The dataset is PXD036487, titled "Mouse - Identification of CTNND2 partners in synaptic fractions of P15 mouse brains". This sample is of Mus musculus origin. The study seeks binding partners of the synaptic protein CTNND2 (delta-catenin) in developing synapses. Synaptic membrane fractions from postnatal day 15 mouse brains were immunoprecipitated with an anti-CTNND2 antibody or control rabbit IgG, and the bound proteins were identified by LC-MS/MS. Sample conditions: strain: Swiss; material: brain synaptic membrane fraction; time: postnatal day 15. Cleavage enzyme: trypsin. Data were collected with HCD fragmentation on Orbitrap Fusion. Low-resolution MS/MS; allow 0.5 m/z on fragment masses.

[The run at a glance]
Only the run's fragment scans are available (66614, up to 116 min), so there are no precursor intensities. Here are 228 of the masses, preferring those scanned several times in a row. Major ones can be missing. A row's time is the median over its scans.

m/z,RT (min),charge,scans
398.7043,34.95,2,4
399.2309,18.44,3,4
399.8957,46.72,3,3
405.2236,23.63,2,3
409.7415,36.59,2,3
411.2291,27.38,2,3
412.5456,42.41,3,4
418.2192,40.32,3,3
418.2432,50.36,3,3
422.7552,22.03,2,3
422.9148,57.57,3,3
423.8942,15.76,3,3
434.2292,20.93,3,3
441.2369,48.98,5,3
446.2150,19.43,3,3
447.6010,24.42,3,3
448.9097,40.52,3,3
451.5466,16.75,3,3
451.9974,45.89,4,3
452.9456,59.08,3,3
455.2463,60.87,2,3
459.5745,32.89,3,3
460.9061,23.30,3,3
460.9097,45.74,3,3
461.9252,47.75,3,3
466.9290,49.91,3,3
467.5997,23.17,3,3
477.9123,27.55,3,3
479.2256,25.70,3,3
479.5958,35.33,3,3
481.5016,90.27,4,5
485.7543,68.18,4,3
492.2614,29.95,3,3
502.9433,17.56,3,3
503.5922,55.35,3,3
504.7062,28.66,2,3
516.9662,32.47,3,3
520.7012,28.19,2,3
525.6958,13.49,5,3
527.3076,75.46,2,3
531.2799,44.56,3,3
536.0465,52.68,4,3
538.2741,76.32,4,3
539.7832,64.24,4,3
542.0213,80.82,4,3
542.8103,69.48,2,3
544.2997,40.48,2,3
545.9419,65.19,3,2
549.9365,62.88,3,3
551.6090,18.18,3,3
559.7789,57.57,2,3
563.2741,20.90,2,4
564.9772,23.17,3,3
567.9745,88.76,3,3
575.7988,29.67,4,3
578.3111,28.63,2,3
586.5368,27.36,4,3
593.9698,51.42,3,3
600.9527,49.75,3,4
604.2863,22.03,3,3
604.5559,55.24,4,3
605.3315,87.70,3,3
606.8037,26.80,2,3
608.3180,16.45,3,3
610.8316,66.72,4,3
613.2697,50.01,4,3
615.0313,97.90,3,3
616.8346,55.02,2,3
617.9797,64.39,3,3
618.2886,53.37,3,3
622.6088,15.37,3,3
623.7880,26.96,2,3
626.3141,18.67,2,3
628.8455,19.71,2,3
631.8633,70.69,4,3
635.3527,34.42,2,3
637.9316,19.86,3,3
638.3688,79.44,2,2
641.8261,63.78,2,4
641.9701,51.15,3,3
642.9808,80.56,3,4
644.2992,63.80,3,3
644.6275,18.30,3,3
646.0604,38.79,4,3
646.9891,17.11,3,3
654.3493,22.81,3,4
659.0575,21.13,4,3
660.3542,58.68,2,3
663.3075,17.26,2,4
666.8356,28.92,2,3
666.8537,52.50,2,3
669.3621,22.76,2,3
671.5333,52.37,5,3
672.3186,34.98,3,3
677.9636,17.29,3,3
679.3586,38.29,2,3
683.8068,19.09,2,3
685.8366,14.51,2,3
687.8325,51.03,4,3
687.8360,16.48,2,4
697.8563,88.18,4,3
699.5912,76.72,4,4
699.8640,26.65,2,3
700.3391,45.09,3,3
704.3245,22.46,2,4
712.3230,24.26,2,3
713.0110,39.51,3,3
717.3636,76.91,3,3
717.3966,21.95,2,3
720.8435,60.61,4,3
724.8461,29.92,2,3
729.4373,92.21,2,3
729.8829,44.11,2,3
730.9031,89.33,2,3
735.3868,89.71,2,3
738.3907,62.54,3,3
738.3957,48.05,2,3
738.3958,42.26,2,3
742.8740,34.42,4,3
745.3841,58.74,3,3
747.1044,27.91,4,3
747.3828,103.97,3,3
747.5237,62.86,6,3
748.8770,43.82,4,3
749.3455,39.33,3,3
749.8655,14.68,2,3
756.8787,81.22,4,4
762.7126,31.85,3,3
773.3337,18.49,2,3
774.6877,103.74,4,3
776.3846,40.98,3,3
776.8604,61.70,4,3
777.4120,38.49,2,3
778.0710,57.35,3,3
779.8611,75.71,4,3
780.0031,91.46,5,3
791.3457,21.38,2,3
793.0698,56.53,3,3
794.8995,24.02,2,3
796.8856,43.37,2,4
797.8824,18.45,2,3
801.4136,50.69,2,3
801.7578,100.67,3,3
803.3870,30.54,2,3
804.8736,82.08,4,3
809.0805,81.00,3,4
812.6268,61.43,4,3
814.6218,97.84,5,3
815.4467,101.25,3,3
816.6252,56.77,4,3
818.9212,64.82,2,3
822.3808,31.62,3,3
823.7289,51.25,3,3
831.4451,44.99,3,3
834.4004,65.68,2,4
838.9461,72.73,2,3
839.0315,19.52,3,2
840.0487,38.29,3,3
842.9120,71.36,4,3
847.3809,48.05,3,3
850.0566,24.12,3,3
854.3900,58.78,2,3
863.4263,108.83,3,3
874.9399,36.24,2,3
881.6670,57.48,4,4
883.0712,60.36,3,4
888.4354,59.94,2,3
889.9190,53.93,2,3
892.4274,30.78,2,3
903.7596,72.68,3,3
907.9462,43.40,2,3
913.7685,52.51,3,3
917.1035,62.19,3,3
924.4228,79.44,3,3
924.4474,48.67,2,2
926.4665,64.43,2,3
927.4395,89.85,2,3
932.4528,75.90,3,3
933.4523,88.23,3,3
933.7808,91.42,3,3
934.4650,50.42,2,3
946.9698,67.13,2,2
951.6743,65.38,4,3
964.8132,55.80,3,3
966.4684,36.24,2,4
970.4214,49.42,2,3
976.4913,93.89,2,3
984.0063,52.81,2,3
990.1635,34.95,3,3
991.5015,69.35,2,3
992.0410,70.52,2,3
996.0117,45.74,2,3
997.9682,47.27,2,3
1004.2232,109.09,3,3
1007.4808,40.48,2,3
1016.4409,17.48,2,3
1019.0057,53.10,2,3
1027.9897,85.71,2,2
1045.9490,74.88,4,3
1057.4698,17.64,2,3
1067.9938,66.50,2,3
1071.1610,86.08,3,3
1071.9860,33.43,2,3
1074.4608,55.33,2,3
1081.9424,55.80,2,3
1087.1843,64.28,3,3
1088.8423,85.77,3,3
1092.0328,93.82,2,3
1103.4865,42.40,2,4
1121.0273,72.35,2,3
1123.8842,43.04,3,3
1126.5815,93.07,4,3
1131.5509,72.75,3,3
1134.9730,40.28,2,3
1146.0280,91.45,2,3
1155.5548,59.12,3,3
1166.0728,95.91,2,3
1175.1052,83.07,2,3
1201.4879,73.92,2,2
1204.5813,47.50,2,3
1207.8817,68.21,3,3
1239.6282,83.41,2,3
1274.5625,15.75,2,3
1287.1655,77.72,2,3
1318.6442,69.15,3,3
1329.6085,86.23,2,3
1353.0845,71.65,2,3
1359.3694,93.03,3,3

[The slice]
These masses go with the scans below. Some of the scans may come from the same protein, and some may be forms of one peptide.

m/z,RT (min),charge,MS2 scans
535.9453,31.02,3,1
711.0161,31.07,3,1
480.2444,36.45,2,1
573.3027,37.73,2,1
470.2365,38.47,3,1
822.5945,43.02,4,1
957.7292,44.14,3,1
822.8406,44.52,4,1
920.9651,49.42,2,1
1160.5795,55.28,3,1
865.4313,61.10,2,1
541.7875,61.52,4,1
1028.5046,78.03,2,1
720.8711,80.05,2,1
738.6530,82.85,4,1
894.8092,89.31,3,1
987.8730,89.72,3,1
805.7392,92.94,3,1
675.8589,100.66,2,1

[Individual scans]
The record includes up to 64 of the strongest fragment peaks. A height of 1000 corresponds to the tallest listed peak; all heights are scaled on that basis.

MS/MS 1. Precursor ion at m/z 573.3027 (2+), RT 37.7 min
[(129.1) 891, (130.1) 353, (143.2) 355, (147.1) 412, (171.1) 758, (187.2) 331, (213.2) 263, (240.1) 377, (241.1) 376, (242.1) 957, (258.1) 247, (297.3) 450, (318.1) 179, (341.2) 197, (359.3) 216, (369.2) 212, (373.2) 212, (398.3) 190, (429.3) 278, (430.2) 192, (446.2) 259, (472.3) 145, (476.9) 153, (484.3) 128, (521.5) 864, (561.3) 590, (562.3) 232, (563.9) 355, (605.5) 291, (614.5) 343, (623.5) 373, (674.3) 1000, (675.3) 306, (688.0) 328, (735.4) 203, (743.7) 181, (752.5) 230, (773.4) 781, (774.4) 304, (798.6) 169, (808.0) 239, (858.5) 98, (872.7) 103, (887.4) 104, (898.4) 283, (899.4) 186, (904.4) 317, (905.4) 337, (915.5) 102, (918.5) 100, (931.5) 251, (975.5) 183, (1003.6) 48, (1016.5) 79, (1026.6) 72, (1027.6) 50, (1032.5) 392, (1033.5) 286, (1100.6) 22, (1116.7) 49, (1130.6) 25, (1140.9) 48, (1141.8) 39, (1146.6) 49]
Leading candidate: LGAMVLDQNGK (high)
Peak identities:
ion	m/z
y6	674.3
b3	242.1
y1-18	129.1
y7	773.4
b2	171.1
y5	561.3
y1	147.1
y10	1032.5
a2	143.2
y8	904.4
y6 iso1	675.3
y7 iso1	774.4
y10 iso1	1033.5
y4-17	429.3
y4	446.2
y5 iso1	562.3
b4	373.2
y9	975.5
y3	318.1
b5	472.3
y8-17	887.4

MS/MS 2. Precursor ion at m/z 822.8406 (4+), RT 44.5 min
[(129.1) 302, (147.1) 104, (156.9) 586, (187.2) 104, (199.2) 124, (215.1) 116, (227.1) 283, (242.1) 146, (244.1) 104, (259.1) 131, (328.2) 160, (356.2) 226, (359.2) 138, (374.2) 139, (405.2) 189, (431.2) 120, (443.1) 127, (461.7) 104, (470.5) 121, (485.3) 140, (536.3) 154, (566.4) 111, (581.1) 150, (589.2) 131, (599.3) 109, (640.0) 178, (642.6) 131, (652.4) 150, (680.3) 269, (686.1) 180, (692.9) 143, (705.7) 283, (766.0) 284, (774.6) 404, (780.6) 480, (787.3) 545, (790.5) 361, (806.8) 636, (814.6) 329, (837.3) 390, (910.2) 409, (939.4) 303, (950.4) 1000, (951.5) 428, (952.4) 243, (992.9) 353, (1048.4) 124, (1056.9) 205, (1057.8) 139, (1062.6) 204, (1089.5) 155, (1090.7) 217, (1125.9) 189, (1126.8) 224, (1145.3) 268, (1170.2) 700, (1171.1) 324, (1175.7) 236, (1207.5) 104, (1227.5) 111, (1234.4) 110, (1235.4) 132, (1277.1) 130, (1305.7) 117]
Leading candidate: MERMDSSLPEEEEDEDKEAVN[+0.9840]GSGSMETR (medium)
Peak identities:
ion	m/z
b8	950.4
y21^2	1170.2
y21^3	780.6
b8 iso1	951.5
b7	837.3
y18^2	992.9
y9	939.4
y6	680.3
b20^2	1175.7
b18^2	1090.7
y19^2	1056.9
b19^2	1125.9
y3	405.2
y4	536.3
y2-17	259.1

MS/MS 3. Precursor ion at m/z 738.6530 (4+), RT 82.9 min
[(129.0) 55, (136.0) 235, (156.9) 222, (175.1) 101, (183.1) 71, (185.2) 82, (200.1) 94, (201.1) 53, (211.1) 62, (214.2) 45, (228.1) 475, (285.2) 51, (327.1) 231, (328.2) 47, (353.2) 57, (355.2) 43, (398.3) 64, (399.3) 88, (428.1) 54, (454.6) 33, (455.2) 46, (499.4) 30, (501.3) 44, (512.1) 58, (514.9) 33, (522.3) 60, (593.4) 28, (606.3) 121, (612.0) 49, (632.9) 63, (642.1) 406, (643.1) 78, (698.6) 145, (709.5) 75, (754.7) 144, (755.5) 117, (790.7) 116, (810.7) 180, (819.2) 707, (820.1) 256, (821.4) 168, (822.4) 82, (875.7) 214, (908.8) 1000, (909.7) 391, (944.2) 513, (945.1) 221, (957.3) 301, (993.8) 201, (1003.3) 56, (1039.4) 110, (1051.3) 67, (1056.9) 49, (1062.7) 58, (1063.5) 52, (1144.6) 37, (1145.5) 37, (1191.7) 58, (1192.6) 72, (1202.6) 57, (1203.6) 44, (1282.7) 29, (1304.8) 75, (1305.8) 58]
Leading candidate: VLGGDGPDQSIYIGAIIPLGAAEKDGRLR (high)
Peak identities:
ion	m/z
y16^2	819.2
y8	944.2
y12^2	642.1
y18^2	957.3
imm Y	136.0
b4	327.1
y1-18	156.9
y8 iso1	945.1
y17^2	875.7
b9-18	821.4
y13^2	698.6
y14^2	754.7
y15^2	790.7
b11	1039.4
y1	175.1
a2	185.2
b9-18 iso1	822.4
b12	1202.6
b12 iso1	1203.6
y4	501.3
y12	1282.7
y11^2	593.4

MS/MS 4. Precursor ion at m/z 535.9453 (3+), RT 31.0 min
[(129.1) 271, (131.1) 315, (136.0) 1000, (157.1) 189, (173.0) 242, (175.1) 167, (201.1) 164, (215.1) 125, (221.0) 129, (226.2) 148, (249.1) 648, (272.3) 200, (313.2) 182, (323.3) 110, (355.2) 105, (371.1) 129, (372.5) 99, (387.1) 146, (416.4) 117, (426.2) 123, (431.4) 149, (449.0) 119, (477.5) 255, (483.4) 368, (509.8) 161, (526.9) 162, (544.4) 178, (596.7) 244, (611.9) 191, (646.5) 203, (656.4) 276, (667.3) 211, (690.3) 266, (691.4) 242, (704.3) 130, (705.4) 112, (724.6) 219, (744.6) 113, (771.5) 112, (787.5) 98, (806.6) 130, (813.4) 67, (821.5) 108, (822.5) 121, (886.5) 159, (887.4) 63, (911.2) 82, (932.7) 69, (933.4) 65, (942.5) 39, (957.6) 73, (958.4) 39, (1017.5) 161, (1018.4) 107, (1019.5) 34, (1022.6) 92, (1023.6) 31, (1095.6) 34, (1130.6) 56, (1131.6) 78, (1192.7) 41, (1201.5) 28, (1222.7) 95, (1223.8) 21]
Leading candidate: SAPQEAYDVTLQRK (high)
Peak identities:
ion	m/z
imm Y	136.0
y12^3	483.4
a2	131.1
y1-18	129.1
y12^2	724.6
y10^2	611.9
y4	544.4
y3	431.4
y6	744.6
y5^2	323.3
y10	1222.7
y8	1022.6
y8 iso1	1023.6
y10 iso1	1223.8

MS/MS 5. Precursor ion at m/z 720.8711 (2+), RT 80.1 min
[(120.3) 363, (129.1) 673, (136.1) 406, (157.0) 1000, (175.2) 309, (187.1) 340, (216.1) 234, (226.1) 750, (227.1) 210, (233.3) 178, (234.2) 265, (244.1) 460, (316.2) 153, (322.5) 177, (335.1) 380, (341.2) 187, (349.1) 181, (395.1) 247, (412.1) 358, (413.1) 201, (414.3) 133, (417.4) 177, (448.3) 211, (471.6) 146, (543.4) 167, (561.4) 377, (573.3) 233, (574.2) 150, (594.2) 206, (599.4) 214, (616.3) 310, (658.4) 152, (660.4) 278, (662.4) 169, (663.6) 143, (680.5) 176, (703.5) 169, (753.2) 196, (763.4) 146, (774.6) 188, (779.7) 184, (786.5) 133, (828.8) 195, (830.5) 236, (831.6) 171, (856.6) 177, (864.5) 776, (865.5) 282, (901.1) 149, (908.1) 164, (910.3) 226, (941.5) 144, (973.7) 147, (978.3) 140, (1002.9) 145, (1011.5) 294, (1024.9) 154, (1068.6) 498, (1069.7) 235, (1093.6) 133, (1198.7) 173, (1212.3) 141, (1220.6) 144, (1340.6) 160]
Leading candidate: ENEGFGFVILTSK (high)
Peak identities:
ion	m/z
y8	864.5
b2-18	226.1
y1-18	129.1
y10	1068.6
b2	244.1
y3	335.1
y5	561.4
imm F	120.3
b4-18	412.1
b6-18	616.3
y9	1011.5
y8 iso1	865.5
y6	660.4
y2	234.2
y10 iso1	1069.7
a2 or y2-18	216.1
y11^2	599.4
y4	448.3
y5-18	543.4
b7-18	763.4

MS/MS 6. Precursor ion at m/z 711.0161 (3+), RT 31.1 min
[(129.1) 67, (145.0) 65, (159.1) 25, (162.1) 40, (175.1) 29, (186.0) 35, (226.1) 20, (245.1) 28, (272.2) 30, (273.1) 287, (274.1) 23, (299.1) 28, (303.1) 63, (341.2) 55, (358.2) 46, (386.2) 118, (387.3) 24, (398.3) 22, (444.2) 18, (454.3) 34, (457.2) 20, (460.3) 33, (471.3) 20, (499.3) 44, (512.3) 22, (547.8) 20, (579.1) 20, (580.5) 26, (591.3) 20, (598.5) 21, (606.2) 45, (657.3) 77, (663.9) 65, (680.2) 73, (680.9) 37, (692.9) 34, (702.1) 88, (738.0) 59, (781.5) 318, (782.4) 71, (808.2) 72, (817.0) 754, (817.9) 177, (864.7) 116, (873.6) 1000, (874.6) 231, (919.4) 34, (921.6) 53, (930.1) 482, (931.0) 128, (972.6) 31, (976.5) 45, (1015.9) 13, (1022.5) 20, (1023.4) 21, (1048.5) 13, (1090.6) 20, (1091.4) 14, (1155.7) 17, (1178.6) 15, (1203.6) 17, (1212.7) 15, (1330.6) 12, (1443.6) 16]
Leading candidate: SGQILASDRLNGPSESSEQR (high)
Peak identities:
ion	m/z
y16^2	873.6
y15^2	817.0
y17^2	930.1
y14^2	781.5
b3	273.1
b4	386.2
y16-18^2 or y16-17^2	864.7
b7	657.3
b2	145.0
y2	303.1
y13^2	738.0
a4	358.2
y5	606.2
y9	976.5
b5	499.3
y8	919.4
y8^2	460.3
y1	175.1
a3	245.1
b4 iso1	387.3
b10-18^2	512.3
y19^2	1022.5
a5	471.3
y11	1203.6

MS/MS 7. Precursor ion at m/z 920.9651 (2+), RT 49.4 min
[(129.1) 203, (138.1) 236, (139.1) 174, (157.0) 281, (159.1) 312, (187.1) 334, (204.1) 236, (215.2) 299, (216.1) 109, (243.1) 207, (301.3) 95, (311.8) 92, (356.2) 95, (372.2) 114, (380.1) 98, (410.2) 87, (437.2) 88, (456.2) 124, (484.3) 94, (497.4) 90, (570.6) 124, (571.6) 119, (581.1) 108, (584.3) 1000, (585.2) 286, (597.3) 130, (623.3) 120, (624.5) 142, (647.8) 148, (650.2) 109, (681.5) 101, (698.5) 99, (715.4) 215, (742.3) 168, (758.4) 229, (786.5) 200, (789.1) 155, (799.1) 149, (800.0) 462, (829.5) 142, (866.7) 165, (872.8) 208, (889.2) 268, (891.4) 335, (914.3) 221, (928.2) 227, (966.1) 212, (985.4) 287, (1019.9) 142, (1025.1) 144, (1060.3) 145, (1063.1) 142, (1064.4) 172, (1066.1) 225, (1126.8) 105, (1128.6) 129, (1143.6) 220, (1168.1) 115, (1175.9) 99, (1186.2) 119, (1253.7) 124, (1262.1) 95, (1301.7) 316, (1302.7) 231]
Leading candidate: LEPSLGTSAAQAMPPSQR (high)
Peak identities:
ion	m/z
y5	584.3
y16^2	800.0
y13	1301.7
a2	215.2
y9	985.4
y5 iso1	585.2
y13 iso1	1302.7
y8	914.3
y11	1143.6
y6	715.4
b2	243.1
y7	786.5
b6	597.3
y3-18	372.2
b7	698.5

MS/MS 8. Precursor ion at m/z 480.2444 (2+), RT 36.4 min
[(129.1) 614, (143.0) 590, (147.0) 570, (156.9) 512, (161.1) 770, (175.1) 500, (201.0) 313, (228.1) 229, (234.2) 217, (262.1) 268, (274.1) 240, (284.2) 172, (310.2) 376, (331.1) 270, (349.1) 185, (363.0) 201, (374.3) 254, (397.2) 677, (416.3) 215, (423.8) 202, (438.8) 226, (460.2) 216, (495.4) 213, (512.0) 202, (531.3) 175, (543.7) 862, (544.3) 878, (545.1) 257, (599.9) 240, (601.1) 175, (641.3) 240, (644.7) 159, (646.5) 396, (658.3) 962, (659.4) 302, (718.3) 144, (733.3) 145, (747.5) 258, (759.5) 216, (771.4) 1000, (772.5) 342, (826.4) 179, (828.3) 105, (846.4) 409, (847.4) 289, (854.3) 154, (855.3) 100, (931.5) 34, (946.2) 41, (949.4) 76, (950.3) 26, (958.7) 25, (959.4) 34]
Leading candidate: STINFSYK (high)
Peak identities:
ion	m/z
y6	771.4
y5	658.3
y4	544.3
a2	161.1
y3	397.2
y1-18	129.1
y1	147.0
y2	310.2
y6 iso1	772.5
y5 iso1	659.4
y5-17	641.3
a3	274.1
b4	416.3
b3-18	284.2

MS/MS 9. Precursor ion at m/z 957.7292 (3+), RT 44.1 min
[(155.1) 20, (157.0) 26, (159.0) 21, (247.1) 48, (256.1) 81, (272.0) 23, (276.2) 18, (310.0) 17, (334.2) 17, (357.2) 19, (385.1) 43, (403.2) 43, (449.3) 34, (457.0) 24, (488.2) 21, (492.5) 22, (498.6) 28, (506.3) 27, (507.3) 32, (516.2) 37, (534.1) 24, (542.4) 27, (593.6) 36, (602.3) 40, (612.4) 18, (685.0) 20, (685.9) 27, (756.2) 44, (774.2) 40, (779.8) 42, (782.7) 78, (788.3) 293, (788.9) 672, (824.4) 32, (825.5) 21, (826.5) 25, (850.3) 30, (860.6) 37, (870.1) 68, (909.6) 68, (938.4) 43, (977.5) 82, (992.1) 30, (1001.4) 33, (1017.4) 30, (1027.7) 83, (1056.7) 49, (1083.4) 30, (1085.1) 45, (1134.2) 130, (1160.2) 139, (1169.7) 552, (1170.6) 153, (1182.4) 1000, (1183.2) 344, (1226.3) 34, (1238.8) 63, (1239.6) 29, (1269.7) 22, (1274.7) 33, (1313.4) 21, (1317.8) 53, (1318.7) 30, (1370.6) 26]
Leading candidate: MDSSLPEEEEDEDKEAVNGSGSMETR (fairly high)
Peak identities:
ion	m/z
y21^2	1169.7
y19^2	1056.7
b2	247.1
y9	938.4
b4-18	403.2
b5-18	516.2
y22^2	1226.3
y8	824.4
y18^2	992.1
y1-18	157.0
y25^2	1370.6
b5	534.1
y23^2	1269.7
y8 iso1	825.5
y2	276.2
b3	334.2

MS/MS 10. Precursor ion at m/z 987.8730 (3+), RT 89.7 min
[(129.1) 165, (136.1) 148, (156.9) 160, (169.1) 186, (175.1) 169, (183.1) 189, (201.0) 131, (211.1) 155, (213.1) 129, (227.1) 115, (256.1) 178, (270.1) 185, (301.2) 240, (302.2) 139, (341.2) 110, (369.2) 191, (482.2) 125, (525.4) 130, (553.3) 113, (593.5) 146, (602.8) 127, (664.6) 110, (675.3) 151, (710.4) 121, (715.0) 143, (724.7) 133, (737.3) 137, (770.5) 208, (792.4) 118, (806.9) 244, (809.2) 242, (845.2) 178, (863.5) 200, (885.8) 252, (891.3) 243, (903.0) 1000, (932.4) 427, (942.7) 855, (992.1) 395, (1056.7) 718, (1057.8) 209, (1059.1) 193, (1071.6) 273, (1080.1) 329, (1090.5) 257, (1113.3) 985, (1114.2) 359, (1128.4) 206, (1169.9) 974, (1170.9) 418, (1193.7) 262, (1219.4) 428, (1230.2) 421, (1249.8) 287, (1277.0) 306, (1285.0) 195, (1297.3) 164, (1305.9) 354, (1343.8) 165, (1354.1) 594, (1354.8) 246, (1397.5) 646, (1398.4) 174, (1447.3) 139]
Leading candidate: APSPGDVLLEVNGTPVSGLTNRDTLAVIR (high)
Peak identities:
ion	m/z
y21^2	1113.3
y22^2	1169.9
y18^2	942.7
y20^2	1056.7
y27^2	1397.5
y26^2	1354.1
y23^2	1219.4
y19^2	992.1
y24^2	1277.0
y17^2	885.8
y15^2	806.9
y7-17	770.5
y3-18 or b8^2	369.2
b2	169.1
b3	256.1
y1	175.1
b8	737.3
b15^2	724.7
b6	525.4
y5-18	553.3

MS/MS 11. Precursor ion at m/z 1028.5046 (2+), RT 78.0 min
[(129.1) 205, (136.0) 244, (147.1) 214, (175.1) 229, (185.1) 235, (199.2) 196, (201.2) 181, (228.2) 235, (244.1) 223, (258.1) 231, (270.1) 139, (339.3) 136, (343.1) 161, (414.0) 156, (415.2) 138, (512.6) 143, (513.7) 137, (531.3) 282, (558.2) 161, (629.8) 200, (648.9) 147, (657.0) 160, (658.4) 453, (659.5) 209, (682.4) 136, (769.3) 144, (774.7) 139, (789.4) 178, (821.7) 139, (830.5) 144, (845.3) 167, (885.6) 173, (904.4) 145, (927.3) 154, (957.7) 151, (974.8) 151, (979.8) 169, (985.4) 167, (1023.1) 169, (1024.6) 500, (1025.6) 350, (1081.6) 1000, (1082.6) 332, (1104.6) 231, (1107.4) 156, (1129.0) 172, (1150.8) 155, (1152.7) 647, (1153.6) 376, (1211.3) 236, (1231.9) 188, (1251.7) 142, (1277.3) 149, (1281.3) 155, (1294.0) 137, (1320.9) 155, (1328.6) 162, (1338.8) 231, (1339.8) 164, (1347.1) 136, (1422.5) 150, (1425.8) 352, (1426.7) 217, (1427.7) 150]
Leading candidate: VQECAVSWAGPPGDLGAEIR via the M+1 peak (high)
Peak identities:
ion	m/z
y11	1081.6
y12	1152.7
y10	1024.6
y6	658.4
y12 iso1	1153.6
y14	1425.8
y10 iso1	1025.6
y11 iso1	1082.6
b5	531.3
b2	228.2
y13	1338.8
y1	175.1
y14 iso1	1426.7
y6 iso1	659.5
y13 iso1	1339.8
y8	830.5
y2-18	270.1
b3-18	339.3

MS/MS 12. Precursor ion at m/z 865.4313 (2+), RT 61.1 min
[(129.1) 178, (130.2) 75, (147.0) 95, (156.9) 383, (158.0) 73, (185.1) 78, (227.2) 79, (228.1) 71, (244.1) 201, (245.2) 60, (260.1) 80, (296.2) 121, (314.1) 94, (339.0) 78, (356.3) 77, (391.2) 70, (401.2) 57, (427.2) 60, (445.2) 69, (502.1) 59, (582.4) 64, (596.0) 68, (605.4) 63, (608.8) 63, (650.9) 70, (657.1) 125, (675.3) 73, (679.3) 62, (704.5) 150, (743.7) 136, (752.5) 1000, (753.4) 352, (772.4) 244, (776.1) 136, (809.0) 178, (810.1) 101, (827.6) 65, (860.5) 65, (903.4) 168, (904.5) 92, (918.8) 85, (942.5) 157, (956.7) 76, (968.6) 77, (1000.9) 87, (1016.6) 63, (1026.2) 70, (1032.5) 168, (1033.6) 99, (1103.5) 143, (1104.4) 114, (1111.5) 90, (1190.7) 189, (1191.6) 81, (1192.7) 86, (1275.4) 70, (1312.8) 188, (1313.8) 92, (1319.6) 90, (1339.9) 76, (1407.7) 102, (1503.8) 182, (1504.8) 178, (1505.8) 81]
Leading candidate: [+42.0106]-ALPSESAEMPRQFPK (high)
Peak identities:
ion	m/z
y13^2	752.5
y6	772.4
y2	244.1
y10	1190.7
y13	1503.8
y1-18	129.1
y14^2	809.0
y13 iso1	1504.8
y8	1032.5
y7	903.4
y9	1103.5
a3	296.2
y9 iso1	1104.4
y8 iso1	1033.6
y1	147.0
y7 iso1	904.5
y11	1319.6
y10 iso1	1191.6
y5	675.3
y3	391.2
y10^2	596.0

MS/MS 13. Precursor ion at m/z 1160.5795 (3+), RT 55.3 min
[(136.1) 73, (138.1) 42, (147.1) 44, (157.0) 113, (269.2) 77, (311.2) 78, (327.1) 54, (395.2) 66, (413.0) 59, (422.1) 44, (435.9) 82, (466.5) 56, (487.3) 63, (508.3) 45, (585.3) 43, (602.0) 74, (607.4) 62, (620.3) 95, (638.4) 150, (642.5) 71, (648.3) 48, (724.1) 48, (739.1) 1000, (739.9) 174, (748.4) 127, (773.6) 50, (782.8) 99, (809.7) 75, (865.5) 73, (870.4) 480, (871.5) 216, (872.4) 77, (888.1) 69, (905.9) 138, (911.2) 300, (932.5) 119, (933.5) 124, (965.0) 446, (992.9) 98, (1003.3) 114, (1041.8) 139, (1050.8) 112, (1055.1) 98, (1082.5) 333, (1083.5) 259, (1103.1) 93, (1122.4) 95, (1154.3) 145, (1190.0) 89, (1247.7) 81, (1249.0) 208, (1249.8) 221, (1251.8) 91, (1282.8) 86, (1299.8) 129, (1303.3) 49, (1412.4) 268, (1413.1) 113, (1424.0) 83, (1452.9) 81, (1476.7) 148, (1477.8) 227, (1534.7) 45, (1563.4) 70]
Leading candidate: unknown

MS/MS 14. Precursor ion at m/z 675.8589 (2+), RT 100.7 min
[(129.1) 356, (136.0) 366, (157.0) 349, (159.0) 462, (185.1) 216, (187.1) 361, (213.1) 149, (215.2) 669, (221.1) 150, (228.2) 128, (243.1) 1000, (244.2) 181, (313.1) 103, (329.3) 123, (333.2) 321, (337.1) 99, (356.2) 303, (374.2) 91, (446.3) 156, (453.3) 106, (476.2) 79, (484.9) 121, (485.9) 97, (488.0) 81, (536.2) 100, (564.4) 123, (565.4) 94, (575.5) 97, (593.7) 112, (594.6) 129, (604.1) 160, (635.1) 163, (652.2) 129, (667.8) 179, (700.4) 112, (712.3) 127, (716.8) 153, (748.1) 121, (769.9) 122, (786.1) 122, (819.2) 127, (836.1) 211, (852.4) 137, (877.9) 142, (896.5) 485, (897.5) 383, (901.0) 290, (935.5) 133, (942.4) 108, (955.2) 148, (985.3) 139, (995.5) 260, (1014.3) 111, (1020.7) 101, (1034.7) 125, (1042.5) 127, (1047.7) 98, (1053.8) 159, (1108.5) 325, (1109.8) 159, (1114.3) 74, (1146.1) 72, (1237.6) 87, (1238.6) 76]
Leading candidate: LELVGMDFIWK (high)
Peak identities:
ion	m/z
b2	243.1
a2	215.2
y7	896.5
imm W	159.0
y1-18	129.1
y9	1108.5
y2	333.2
b3	356.2
y8	995.5
y3	446.3
y10	1237.6
y10 iso1	1238.6

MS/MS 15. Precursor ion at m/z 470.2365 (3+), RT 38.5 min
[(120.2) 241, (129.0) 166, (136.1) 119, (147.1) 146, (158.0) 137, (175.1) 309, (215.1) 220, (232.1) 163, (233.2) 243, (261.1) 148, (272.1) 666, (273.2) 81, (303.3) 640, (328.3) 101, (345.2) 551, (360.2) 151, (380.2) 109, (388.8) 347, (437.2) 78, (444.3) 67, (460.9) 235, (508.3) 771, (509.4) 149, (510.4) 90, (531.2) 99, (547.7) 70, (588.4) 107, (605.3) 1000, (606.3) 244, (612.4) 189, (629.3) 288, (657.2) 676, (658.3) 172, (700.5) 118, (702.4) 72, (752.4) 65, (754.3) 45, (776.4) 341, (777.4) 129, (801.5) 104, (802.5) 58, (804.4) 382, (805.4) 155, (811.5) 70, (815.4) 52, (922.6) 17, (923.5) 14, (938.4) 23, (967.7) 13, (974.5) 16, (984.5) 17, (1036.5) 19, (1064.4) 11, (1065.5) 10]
Leading candidate: GGAERGEFPYLGR (high)
Peak identities:
ion	m/z
y5	605.3
y4	508.3
b7	657.2
y5^2	303.3
y3	345.2
b8	804.4
y1	175.1
y5 iso1	606.3
imm F	120.2
y8-18^2	460.9
y2-17	215.1
y10^2	612.4
b7 iso1	658.3
y2	232.1
b8 iso1	805.4
y4 iso1	509.4
imm Y	136.1
y3-17	328.3
y9^2	547.7
y6	752.4
y8	938.4
b10	1064.4

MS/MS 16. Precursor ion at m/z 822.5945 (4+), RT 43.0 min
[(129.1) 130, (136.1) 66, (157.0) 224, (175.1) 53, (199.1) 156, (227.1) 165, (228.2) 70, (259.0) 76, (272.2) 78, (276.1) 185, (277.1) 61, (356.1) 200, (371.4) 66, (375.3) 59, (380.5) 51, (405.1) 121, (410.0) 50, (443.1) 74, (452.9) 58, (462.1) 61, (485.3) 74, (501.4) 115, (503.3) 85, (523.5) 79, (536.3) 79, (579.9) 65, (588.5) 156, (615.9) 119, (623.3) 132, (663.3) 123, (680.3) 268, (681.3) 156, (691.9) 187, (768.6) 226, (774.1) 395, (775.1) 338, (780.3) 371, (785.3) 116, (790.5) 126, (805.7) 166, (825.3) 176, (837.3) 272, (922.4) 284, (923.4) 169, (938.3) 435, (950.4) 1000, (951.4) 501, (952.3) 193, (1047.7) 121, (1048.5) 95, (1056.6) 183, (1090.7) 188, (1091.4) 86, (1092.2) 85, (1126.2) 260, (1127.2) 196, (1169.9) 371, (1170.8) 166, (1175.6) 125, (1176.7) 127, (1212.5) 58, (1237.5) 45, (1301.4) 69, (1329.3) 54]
Compared with scan 9, the neutral mass is about 416.18 Da heavier. The peaks in common include that scan's y2, y9, y19^2 and y21^2. Shifted by that mass: that scan's b5 to 950.4 (b8 here).
Leading candidate: MERMDSSLPEEEEDEDKEAVNGSGSMETR (high)
Peak identities:
ion	m/z
b8	950.4
b8 iso1	951.4
y9	938.3
y21-18^3	774.1
y21^3	780.3
y21^2	1169.9
a8	922.4
b7	837.3
y6	680.3
b19^2	1126.2
b18^2	1090.7
y2	276.1
y19^2	1056.6
y15^2	805.7
y6 iso1	681.3
y5	623.3
b20^2	1175.6
b5 or y6-17	663.3
y4	536.3
y1	175.1
y12	1237.5

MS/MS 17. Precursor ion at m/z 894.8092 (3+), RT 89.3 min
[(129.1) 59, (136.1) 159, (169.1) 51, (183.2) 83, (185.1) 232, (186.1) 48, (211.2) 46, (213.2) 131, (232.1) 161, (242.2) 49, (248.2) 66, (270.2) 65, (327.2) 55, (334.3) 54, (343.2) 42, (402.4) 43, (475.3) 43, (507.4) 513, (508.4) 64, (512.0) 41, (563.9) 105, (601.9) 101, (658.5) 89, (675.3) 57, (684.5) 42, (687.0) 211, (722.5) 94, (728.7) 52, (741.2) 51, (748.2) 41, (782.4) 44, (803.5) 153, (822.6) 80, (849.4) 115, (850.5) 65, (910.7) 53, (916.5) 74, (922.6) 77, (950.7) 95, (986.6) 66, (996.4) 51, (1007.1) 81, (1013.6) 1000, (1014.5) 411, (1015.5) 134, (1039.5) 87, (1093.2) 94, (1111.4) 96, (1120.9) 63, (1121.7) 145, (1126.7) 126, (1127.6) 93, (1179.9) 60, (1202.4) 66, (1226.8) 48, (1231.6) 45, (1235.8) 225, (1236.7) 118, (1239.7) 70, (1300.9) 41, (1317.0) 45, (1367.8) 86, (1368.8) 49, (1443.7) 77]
Compared with scan 3, this peptide measures about 269.18 Da lighter. Recurring here: scan 3's b4 and b11. Shifted by that mass, divided by the ion's charge: that scan's y4 to 232.1 (y2 here), y8 to 675.3 (y6 here), y12 to 1013.6 (y10 here), y12^2 to 507.4 (y10^2 here), y13^2 to 563.9 (y11^2 here).
Leading candidate: VLGGDGPDQSIYIGAIIPLGAAEKDGR (high)
Peak identities:
ion	m/z
y10	1013.6
y10^2	507.4
y10 iso1	1014.5
a2	185.1
y25^2	1235.8
b14^2	687.0
y2	232.1
imm Y	136.1
y8	803.5
b2	213.2
y11	1126.7
y11^2	563.9
b12^2	601.9
b15^2	722.5
y11 iso1	1127.6
b13^2	658.5
b11	1039.5
y14	1367.8
y16^2	822.6
y18^2	922.6
b15	1443.7
y9	916.5
y12	1239.7
y19^2	986.6
b3	270.2
y6	675.3
b4	327.2
y15^2	741.2
a3	242.2
y14 iso1	1368.8
y8^2	402.4
y4	475.3
y14^2	684.5

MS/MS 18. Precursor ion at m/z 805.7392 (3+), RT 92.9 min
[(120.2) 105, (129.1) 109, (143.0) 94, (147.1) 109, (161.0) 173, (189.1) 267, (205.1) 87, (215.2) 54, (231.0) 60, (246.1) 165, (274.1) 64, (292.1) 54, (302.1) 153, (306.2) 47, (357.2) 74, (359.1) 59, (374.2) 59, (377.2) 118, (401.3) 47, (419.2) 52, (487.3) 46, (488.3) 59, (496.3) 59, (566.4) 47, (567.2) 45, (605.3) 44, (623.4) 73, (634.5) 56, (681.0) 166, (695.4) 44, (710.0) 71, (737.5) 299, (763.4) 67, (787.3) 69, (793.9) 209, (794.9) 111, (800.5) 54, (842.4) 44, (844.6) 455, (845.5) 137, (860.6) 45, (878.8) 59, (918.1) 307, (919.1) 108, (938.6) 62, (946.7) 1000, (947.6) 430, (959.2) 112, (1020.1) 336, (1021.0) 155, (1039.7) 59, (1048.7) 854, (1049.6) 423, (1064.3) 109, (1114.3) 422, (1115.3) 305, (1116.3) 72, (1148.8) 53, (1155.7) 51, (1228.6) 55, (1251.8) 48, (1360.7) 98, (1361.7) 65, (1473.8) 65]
Leading candidate: STMGFGFTIIGGDRPDEFLQVK (high)
Peak identities:
ion	m/z
y17^2	946.7
y19^2	1048.7
y15^2	844.6
y20^2	1114.3
y18^2	1020.1
y16^2	918.1
y13^2	737.5
b2	189.1
y14^2	793.9
a2	161.0
y12^2	681.0
y2	246.1
b3-18	302.1
b4	377.2
y1	147.1
y1-18	129.1
imm F	120.2
y12	1360.7
y3-17	357.2
y6	763.4
y13	1473.8
y12 iso1	1361.7
a5	496.3
y19-18^2	1039.7
y3	374.2
y8^2	488.3
b4-18	359.1
y5	634.5
y10-18	1228.6
a3	292.1
y21-18^2	1155.7
y9^2	566.4
y4	487.3
y7-18	860.6

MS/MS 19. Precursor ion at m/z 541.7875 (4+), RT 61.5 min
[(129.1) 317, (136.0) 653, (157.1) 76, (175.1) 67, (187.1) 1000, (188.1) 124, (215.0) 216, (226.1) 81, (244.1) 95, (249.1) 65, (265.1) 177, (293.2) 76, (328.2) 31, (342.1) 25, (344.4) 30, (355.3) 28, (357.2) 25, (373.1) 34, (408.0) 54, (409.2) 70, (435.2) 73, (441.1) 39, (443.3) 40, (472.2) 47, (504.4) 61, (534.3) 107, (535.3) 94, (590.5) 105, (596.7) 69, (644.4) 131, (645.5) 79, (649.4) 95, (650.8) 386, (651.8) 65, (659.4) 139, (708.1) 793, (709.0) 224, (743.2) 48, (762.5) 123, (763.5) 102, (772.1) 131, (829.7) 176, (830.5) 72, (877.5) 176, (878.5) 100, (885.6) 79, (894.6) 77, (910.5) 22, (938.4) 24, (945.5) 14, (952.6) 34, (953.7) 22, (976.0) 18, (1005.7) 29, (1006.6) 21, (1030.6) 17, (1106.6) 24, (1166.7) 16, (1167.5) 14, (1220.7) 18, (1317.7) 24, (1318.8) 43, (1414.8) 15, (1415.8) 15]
Leading candidate: TLYEDKPPNTKDLDVFLR (high)
Peak identities:
ion	m/z
a2	187.1
y12^2	708.1
imm Y	136.0
b2	215.0
y14^2	829.7
y7	877.5
y11^2	659.4
y13^2	772.1
b11^2	644.4
y6	762.5
y4	534.3
y15-18^3	590.5
y7 iso1	878.5
y5	649.4
y1-18	157.1
y3	435.2
y1	175.1
y8	1005.7
y11	1317.7
y9	1106.6
y8 iso1	1006.6
y10	1220.7
y12 iso1	1415.8
y12	1414.8

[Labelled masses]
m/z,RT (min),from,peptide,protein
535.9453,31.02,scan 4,SAPQEAYDVTLQRK,Magi3
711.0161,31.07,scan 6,SGQILASDRLNGPSESSEQR,Magi3
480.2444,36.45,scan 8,STINFSYK,Stox2
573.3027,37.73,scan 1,LGAMVLDQNGK,Magi3
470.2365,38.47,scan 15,GGAERGEFPYLGR,Magi3
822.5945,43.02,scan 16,MERMDSSLPEEEEDEDKEAVNGSGSMETR,Magi3
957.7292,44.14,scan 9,MDSSLPEEEEDEDKEAVNGSGSMETR,Magi3
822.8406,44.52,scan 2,MERMDSSLPEEEEDEDKEAVN[+0.9840]GSGSMETR (uncertain),"Magi3, if the peptide is right"
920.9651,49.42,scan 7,LEPSLGTSAAQAMPPSQR,Stox2
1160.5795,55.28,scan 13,unknown,-
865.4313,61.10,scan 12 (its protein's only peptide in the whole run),[+42.0106]-ALPSESAEMPRQFPK,Ampd3 (rests on one peptide)
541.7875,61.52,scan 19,TLYEDKPPNTKDLDVFLR,Magi3
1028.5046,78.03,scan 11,VQECAVSWAGPPGDLGAEIR via the M+1 peak,Magi3
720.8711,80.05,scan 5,ENEGFGFVILTSK,Magi3
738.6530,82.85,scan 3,VLGGDGPDQSIYIGAIIPLGAAEKDGRLR,Magi3
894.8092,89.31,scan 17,VLGGDGPDQSIYIGAIIPLGAAEKDGR,Magi3
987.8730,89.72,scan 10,APSPGDVLLEVNGTPVSGLTNRDTLAVIR,Magi3
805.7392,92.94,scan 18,STMGFGFTIIGGDRPDEFLQVK,Magi3
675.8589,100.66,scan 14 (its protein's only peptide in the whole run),LELVGMDFIWK,Usp24 (rests on one peptide)

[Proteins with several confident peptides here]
- Scans 1, 3, 4, 5, 6, 9, 10, 11, 15, 16, 17, 18 and 19: 13 peptides of Membrane-associated guanylate kinase, WW and PDZ domain-containing protein 3 (Magi3, Q9EQJ9). These scans cover residues 15-47, 66-94, 231-259, 419-440, 536-566, 716-733, 743-771 and 845-871 of its 1476 residues. Scan 2 may belong here too.
- Scans 7 and 8: 2 peptides of Storkhead-box protein 2 (Stox2, Q499E5). These scans cover residues 242-249 and 742-759 of its 926 residues.